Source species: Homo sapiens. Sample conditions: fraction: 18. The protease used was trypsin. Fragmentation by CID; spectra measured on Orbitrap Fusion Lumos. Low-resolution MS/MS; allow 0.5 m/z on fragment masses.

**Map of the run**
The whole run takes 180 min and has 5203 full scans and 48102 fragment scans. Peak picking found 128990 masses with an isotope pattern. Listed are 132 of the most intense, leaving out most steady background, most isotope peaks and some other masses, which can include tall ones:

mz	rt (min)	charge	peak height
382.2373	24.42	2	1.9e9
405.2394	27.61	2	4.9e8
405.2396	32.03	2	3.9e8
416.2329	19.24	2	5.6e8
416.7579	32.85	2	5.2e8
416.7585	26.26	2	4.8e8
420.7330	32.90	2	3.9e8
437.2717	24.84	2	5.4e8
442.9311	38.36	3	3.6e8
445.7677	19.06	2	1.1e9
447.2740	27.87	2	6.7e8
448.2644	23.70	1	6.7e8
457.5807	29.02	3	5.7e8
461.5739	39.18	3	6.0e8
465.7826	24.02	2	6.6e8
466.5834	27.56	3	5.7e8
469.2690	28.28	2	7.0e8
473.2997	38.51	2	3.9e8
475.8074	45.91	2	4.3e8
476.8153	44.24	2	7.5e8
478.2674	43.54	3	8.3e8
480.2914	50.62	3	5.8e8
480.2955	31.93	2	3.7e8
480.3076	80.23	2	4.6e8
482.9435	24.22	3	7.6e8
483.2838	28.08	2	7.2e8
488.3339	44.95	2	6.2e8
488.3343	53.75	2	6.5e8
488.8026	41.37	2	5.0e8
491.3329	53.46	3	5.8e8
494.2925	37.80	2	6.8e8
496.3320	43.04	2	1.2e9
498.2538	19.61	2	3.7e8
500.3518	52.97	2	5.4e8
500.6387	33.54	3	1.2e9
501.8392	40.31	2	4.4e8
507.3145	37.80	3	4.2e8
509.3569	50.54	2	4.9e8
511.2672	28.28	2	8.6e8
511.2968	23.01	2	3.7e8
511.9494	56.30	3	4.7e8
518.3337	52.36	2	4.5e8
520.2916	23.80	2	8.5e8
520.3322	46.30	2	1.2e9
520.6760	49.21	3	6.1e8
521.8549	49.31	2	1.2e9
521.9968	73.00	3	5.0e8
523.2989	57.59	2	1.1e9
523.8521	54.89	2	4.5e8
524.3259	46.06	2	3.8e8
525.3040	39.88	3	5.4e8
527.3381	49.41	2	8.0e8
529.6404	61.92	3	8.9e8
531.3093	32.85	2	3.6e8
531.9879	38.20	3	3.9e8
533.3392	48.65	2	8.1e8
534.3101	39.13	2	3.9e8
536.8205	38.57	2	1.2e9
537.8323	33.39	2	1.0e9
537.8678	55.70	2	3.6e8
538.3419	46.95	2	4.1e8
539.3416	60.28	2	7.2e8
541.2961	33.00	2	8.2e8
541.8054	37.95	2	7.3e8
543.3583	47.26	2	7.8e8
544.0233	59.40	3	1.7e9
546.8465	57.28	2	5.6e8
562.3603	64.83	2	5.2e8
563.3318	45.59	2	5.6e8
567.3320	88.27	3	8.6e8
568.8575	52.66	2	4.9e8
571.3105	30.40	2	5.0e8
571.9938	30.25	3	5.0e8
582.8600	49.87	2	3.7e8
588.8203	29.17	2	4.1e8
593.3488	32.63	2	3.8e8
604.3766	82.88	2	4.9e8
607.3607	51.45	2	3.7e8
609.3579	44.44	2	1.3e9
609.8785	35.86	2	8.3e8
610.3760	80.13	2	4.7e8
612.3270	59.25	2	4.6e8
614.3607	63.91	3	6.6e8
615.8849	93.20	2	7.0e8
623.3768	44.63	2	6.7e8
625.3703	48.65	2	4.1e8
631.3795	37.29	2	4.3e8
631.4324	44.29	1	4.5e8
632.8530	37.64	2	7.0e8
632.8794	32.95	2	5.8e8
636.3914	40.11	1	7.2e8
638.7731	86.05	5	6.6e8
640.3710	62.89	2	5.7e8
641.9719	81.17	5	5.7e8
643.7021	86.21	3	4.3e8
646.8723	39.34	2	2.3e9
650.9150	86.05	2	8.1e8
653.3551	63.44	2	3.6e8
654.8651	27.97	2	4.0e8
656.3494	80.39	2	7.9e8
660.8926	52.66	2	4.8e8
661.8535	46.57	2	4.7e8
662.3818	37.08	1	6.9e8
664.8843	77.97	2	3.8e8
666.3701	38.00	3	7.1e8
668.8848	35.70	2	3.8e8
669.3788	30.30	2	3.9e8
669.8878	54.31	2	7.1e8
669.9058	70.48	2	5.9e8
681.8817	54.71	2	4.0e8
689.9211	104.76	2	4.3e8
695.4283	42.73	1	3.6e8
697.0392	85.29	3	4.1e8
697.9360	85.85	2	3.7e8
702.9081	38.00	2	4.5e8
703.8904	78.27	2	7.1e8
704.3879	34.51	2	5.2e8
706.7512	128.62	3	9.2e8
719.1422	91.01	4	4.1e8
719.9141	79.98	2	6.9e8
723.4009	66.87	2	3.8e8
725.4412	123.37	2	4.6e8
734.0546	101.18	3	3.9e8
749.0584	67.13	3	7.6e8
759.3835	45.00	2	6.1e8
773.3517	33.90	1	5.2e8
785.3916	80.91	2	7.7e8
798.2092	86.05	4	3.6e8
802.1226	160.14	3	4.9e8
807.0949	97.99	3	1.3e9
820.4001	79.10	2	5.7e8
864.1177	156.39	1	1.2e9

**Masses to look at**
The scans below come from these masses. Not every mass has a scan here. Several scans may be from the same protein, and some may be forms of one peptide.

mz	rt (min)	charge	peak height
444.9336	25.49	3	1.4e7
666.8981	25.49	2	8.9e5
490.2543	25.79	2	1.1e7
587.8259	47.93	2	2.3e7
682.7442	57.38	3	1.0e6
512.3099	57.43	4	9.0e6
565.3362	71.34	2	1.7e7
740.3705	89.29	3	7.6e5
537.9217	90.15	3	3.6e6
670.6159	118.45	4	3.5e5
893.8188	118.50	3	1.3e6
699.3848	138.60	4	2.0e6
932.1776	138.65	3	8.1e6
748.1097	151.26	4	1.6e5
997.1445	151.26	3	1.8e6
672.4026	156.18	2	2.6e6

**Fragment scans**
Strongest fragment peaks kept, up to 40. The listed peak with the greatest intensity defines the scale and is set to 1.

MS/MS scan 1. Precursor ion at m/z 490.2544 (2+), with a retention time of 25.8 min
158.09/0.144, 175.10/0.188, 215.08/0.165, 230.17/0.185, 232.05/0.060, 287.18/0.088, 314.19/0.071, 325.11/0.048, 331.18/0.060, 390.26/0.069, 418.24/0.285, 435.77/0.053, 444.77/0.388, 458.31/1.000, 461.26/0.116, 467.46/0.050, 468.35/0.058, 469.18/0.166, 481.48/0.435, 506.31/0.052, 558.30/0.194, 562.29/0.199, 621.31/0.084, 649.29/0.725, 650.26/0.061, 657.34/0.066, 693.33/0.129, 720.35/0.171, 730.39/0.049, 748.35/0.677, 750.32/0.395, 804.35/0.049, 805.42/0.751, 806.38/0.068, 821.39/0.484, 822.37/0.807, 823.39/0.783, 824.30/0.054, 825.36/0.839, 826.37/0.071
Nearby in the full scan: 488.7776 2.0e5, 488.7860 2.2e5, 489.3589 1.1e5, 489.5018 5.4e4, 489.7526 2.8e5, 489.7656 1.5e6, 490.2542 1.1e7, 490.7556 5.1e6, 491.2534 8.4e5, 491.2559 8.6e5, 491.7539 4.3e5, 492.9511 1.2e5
Call: [TMT6plex]-GMAC[Carbamidomethyl]VGR (fairly confident, 95%)
Matched peaks:
- 175.10: y(1)
- 232.05: y(2)
- 331.18: y(3)
- 562.29: y(5)
- 693.33: y(6)
- 287.18: b(1)
- 418.24: b(2)
- 649.29: b(4)
- 748.35: b(5)
- 805.42: b(6)
- 158.09: y(1)-NH3
- 215.08: y(2)-NH3
- 314.19: y(3)-NH3
- 730.39: b(5)-H2O
- 390.26: a(2)
- 461.26: a(3)
- 621.31: a(4)
- 720.35: a(5)
- 481.48: precursor-H2O^2+
- 650.26: b(4) isotope
- 806.38: b(6) isotope

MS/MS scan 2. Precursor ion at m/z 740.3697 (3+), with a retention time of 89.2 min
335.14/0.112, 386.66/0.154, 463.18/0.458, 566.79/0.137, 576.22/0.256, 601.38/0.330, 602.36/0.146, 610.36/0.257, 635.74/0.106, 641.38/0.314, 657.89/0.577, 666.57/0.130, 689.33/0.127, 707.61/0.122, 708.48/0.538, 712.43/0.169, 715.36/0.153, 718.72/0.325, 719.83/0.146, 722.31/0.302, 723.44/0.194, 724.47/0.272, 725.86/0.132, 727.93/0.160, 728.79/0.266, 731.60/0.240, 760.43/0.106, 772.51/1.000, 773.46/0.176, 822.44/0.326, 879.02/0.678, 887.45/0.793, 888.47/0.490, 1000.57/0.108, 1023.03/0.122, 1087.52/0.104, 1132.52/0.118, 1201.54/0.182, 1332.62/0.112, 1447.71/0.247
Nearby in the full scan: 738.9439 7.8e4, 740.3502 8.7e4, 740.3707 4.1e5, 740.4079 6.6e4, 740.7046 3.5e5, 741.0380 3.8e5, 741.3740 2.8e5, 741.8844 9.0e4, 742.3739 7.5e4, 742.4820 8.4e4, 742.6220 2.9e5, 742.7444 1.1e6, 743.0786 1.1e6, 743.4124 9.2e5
Call: [TMT6plex]-AGIMSAQDESLDPVIQC[Carbamidomethyl]R (confident, 99%)
Matched peaks:
- 335.14: y(2)
- 463.18: y(3)
- 576.22: y(4)
- 772.51: y(6)
- 386.66: y(6)^2+
- 887.45: y(7)
- 1000.57: y(8)
- 1087.52: y(9)
- 666.57: y(11)^2+
- 689.33: b(5)
- 760.43: b(6)
- 1132.52: b(9)
- 566.79: b(9)^2+
- 610.36: b(10)^2+
- 1332.62: b(11)
- 1447.71: b(12)
- 724.47: b(12)^2+
- 822.44: b(14)^2+
- 879.02: b(15)^2+
- 1023.03: b(17)^2+
- 1201.54: b(10)-H2O
- 601.38: b(10)-H2O^2+
- 715.36: b(12)-H2O^2+
- 773.46: y(6) isotope

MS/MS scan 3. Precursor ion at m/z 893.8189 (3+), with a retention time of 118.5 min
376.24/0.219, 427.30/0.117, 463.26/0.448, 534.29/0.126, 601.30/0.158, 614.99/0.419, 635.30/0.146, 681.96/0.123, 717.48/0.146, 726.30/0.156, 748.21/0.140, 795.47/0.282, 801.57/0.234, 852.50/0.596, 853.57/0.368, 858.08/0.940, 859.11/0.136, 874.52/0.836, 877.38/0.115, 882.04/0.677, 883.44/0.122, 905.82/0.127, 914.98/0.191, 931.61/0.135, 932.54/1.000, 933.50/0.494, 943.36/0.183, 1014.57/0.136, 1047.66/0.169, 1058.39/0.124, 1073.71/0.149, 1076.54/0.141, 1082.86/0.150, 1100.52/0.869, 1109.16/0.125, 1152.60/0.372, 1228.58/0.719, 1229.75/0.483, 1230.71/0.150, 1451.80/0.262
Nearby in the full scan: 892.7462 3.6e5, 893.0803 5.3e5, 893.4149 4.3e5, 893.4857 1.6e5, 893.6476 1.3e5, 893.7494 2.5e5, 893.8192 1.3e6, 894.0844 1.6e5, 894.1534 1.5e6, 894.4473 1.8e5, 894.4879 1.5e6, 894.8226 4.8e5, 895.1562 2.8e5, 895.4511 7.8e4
Call: [TMT6plex]-SISSTLNPQAPEFILGC[Carbamidomethyl]TASK[TMT6plex] (fairly confident, 90%)
Matched peaks:
- 376.24: y(1)
- 463.26: y(2)
- 534.29: y(3)
- 635.30: y(4)
- 795.47: y(5)
- 852.50: y(6)
- 1451.80: y(11)
- 726.30: y(11)^2+
- 874.52: y(14)^2+
- 931.61: y(15)^2+
- 932.54: b(7)
- 1228.58: b(10)
- 614.99: b(10)^2+
- 801.57: b(13)^2+
- 858.08: b(14)^2+
- 914.98: b(15)^2+
- 943.36: b(16)^2+
- 1073.71: b(18)^2+
- 1109.16: b(19)^2+
- 1152.60: b(20)^2+
- 717.48: y(11)-H2O^2+
- 853.57: y(6) isotope
- 933.50: b(7) isotope
- 1229.75: b(10) isotope

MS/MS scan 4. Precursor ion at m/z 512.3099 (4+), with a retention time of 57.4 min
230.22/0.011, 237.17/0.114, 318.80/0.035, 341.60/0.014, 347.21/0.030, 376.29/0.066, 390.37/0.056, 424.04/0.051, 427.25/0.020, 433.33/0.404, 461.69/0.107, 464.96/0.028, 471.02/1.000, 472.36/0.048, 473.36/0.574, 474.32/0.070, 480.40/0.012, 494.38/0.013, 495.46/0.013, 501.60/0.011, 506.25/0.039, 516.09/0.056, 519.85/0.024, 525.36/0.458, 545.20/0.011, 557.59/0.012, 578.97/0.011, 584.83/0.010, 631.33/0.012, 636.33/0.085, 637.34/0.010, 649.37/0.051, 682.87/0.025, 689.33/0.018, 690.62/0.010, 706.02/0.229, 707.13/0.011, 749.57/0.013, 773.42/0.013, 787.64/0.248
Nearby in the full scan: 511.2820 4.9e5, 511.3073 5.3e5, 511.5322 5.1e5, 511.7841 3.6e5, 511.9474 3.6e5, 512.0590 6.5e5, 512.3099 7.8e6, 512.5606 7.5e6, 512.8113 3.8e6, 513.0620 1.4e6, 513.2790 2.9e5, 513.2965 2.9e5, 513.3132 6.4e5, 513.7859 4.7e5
Call: [TMT6plex]-LTTHK[TMT6plex]EELYPK[TMT6plex] (confident, 99%)
Matched peaks:
- 376.29: y(1)
- 473.36: y(2)
- 237.17: y(2)^2+
- 636.33: y(3)
- 318.80: y(3)^2+
- 682.87: y(7)^2+
- 649.37: b(7)^2+
- 433.33: b(7)^3+
- 706.02: b(8)^2+
- 471.02: b(8)^3+
- 787.64: b(9)^2+
- 525.36: b(9)^3+
- 474.32: y(2) isotope
- 637.34: y(3) isotope

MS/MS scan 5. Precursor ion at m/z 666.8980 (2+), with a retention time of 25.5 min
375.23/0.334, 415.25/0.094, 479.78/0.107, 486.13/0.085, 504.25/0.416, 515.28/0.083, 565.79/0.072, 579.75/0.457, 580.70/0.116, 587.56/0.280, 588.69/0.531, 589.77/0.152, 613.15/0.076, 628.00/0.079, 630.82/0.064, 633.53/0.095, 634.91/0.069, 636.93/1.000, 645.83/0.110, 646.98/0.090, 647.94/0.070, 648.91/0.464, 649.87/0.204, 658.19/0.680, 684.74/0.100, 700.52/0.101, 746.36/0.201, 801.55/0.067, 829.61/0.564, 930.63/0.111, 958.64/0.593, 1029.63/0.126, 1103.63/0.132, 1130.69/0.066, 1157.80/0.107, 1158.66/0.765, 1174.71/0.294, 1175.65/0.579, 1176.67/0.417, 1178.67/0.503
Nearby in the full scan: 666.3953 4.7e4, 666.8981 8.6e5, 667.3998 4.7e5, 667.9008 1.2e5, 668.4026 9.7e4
Call: [TMT6plex]-K[TMT6plex]IEEAER (fairly confident, 85%) or [TMT6plex]-K[TMT6plex]LEEAER (doubtful, 15%)
Matched peaks, assuming the first:
- 375.23: y(3)
- 504.25: y(4)
- 746.36: y(6)
- 587.56: b(1)
- 700.52: b(2)
- 829.61: b(3)
- 958.64: b(4)
- 479.78: b(4)^2+
- 1029.63: b(5)
- 1158.66: b(6)
- 801.55: a(3)
- 930.63: a(4)
- 1130.69: a(6)
- 658.19: precursor-H2O^2+

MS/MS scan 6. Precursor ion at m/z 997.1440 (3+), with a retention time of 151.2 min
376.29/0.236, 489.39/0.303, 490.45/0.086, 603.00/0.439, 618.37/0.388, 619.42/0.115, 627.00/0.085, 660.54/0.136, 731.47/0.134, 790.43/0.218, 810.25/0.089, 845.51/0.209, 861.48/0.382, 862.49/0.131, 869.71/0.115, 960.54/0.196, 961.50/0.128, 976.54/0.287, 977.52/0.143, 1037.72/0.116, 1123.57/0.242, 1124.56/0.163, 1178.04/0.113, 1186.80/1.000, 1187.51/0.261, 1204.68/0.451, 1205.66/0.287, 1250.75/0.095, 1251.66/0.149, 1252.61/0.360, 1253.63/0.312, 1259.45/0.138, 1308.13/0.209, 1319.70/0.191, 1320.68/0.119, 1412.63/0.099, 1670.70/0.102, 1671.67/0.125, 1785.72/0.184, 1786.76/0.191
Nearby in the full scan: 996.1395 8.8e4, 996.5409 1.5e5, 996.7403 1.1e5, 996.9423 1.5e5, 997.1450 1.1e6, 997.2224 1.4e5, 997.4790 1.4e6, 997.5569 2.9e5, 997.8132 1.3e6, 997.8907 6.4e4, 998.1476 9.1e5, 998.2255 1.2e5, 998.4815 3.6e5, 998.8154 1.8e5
Call: [TMT6plex]-ADFNLADFEC[Carbamidomethyl]EEDPFDNLELK[TMT6plex] (confident, 99%)
Matched peaks:
- 376.29: y(1)
- 489.39: y(2)
- 618.37: y(3)
- 731.47: y(4)
- 845.51: y(5)
- 960.54: y(6)
- 1204.68: y(8)
- 603.00: y(8)^2+
- 1319.70: y(9)
- 660.54: y(9)^2+
- 869.71: y(12)^2+
- 790.43: b(5)
- 861.48: b(6)
- 976.54: b(7)
- 1123.57: b(8)
- 1252.61: b(9)
- 627.00: b(9)^2+
- 1412.63: b(10)
- 1670.70: b(12)
- 1785.72: b(13)
- 1186.80: b(18)^2+
- 490.45: y(2) isotope
- 619.42: y(3) isotope
- 862.49: b(6) isotope
- 961.50: y(6) isotope
- 977.52: b(7) isotope
- 1124.56: b(8) isotope
- 1205.66: y(8) isotope
- 1253.63: b(9) isotope
- 1320.68: y(9) isotope
- 1671.67: b(12) isotope
- 1786.76: b(13) isotope

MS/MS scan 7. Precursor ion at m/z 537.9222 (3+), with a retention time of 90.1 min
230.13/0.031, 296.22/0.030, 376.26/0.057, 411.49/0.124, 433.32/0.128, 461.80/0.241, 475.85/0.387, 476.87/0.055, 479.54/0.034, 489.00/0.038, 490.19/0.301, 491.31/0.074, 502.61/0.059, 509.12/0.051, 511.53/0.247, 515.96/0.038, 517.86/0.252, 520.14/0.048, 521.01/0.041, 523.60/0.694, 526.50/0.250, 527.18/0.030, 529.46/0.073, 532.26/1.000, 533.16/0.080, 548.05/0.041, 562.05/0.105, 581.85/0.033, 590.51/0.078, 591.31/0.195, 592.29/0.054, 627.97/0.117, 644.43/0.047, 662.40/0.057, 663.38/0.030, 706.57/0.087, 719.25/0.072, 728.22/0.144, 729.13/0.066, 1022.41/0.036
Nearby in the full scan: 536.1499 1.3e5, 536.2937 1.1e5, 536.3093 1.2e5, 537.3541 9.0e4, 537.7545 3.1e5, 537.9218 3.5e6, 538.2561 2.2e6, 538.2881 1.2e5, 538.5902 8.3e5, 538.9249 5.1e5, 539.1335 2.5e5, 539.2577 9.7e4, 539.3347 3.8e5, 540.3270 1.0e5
Call: unknown

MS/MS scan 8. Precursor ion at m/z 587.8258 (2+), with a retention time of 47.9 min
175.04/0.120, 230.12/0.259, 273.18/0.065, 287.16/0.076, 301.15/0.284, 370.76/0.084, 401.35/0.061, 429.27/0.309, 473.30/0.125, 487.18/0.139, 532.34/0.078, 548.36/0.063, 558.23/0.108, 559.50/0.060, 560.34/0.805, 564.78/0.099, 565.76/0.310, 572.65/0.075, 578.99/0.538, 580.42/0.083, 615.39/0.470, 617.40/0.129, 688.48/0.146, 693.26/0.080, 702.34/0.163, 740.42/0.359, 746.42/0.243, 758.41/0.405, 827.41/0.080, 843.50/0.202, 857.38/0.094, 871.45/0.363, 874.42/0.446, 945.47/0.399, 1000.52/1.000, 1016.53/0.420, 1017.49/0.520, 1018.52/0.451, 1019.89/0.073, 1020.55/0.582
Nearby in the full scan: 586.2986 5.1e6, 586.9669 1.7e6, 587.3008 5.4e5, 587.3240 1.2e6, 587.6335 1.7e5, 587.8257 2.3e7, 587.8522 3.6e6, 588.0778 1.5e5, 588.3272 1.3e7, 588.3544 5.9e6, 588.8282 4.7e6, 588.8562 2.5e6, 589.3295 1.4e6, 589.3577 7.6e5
Call: [TMT6plex]-AQMPTIER (confident, 99%)
Matched peaks:
- 175.04: y(1)
- 615.39: y(5)
- 746.42: y(6)
- 874.42: y(7)
- 301.15: b(1)
- 429.27: b(2)
- 560.34: b(3)
- 758.41: b(5)
- 871.45: b(6)
- 1000.52: b(7)
- 287.16: y(2)-NH3
- 857.38: y(7)-NH3
- 740.42: b(5)-H2O
- 273.18: a(1)
- 401.35: a(2)
- 532.34: a(3)
- 843.50: a(6)
- 578.99: precursor-H2O^2+

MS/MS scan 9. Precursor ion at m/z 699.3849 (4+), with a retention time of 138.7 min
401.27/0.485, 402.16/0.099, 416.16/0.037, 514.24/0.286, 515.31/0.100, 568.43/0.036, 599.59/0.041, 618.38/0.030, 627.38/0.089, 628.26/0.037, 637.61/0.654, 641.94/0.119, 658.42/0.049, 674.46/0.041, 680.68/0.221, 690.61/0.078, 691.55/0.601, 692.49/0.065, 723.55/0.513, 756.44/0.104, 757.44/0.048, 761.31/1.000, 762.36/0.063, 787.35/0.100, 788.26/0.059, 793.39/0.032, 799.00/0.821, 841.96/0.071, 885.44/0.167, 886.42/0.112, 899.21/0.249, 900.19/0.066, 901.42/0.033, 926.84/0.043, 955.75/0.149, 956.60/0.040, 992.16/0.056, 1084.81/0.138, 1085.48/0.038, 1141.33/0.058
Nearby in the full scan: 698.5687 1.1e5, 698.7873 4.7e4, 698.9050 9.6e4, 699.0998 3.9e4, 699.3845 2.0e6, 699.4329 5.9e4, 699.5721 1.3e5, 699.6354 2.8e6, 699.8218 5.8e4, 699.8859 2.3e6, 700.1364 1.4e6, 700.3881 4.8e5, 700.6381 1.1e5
Call: [TMT6plex]-YK[TMT6plex]GQEAFVPGFNIEELLPER (confident, 99%)
Matched peaks:
- 401.27: y(3)
- 514.24: y(4)
- 627.38: y(5)
- 756.44: y(6)
- 885.44: y(7)
- 568.43: b(6)^2+
- 641.94: b(7)^2+
- 691.55: b(8)^2+
- 841.96: b(11)^2+
- 899.21: b(12)^2+
- 955.75: b(13)^2+
- 1084.81: b(15)^2+
- 1141.33: b(16)^2+
- 402.16: y(3) isotope
- 515.31: y(4) isotope
- 628.26: y(5) isotope
- 757.44: y(6) isotope
- 886.42: y(7) isotope

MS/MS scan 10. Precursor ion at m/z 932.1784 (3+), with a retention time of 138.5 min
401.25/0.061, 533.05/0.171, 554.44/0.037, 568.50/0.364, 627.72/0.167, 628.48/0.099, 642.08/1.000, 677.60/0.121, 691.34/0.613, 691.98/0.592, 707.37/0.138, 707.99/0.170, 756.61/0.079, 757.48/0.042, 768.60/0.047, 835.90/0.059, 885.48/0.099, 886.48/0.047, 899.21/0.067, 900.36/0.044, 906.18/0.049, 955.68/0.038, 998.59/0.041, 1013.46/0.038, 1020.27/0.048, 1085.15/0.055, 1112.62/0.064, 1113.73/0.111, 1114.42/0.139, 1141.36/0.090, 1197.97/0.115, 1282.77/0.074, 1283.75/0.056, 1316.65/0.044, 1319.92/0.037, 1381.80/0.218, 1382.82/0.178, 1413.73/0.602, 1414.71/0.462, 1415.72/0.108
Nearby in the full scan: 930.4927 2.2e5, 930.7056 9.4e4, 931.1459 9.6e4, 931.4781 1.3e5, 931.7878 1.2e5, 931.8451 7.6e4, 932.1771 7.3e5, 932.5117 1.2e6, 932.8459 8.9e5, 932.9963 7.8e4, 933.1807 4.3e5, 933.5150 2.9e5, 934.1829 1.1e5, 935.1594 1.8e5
Same neutral mass as scan 9, at another charge and at about the same time. Shared peaks include that scan's b(7)^2+, b(8)^2+, b(12)^2+, b(13)^2+, b(16)^2+, y(3), y(6) and y(7).
Call: [TMT6plex]-YK[TMT6plex]GQEAFVPGFNIEELLPER (confident, 99%)
Matched peaks:
- 401.25: y(3)
- 756.61: y(6)
- 885.48: y(7)
- 998.59: y(8)
- 1112.62: y(9)
- 1316.65: y(11)
- 1413.73: y(12)
- 707.37: y(12)^2+
- 533.05: b(5)^2+
- 568.50: b(6)^2+
- 1282.77: b(7)
- 642.08: b(7)^2+
- 1381.80: b(8)
- 691.34: b(8)^2+
- 768.60: b(10)^2+
- 899.21: b(12)^2+
- 955.68: b(13)^2+
- 1020.27: b(14)^2+
- 1141.36: b(16)^2+
- 1197.97: b(17)^2+
- 757.48: y(6) isotope
- 886.48: y(7) isotope
- 1283.75: b(7) isotope
- 1382.82: b(8) isotope
- 1414.71: y(12) isotope

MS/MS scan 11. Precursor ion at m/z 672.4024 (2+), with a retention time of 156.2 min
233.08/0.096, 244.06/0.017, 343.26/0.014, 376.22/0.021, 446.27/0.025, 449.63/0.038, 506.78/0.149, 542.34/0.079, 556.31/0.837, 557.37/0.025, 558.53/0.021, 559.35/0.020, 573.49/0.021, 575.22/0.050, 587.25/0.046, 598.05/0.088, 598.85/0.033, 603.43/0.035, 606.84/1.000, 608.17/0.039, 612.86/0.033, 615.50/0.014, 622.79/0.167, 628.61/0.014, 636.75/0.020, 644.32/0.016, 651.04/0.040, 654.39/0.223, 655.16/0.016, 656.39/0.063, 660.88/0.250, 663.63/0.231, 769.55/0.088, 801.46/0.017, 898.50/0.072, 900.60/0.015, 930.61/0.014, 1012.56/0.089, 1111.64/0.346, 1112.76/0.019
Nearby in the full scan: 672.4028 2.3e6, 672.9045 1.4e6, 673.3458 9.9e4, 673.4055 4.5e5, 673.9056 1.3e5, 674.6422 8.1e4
Call: [TMT6plex]-IAELLENVTL (confident, 99%)
Matched peaks:
- 233.08: y(2)
- 446.27: y(4)
- 575.22: y(5)
- 343.26: b(1)
- 656.39: b(4)
- 769.55: b(5)
- 898.50: b(6)
- 1012.56: b(7)
- 1111.64: b(8)
- 663.63: precursor-H2O^2+
- 1112.76: b(8) isotope

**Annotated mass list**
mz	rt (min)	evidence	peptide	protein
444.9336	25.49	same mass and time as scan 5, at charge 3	[TMT6plex]-K[TMT6plex]IEEAER	UBAP1 (or a close relative)
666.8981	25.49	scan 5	[TMT6plex]-K[TMT6plex]IEEAER	UBAP1 (or a close relative)
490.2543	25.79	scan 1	[TMT6plex]-GMAC[Carbamidomethyl]VGR	UHRF1 (or a close relative)
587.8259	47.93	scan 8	[TMT6plex]-AQMPTIER	CASP4 (or a close relative)
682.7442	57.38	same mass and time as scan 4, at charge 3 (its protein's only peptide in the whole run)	[TMT6plex]-LTTHK[TMT6plex]EELYPK[TMT6plex]	MSTO1 (rests on one peptide)
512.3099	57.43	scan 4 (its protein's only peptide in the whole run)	[TMT6plex]-LTTHK[TMT6plex]EELYPK[TMT6plex]	MSTO1 (rests on one peptide)
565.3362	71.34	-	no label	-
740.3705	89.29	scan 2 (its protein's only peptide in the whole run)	[TMT6plex]-AGIMSAQDESLDPVIQC[Carbamidomethyl]R	HROB (rests on one peptide)
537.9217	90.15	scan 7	no label	-
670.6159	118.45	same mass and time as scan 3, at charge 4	[TMT6plex]-SISSTLNPQAPEFILGC[Carbamidomethyl]TASK[TMT6plex]	USP10
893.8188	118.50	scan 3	[TMT6plex]-SISSTLNPQAPEFILGC[Carbamidomethyl]TASK[TMT6plex]	USP10
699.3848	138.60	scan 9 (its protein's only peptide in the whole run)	[TMT6plex]-YK[TMT6plex]GQEAFVPGFNIEELLPER	CA12 (rests on one peptide)
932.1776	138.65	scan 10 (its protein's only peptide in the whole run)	[TMT6plex]-YK[TMT6plex]GQEAFVPGFNIEELLPER	CA12 (rests on one peptide)
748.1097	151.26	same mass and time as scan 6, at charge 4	[TMT6plex]-ADFNLADFEC[Carbamidomethyl]EEDPFDNLELK[TMT6plex]	UBAP1
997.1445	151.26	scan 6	[TMT6plex]-ADFNLADFEC[Carbamidomethyl]EEDPFDNLELK[TMT6plex]	UBAP1
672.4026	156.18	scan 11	[TMT6plex]-IAELLENVTL	USP10

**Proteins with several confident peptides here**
- Scans 3 and 11: 2 peptides of Ubiquitin carboxyl-terminal hydrolase 10 (USP10, Q14694). These scans cover residues 78-98 and 396-405 of its 798 residues.
- Scans 5 and 6: 2 peptides of Ubiquitin-associated protein 1 (UBAP1, Q9NZ09). These scans cover residues 71-77 and 152-172 of its 502 residues. 1 of the peptides could also come from a close relative.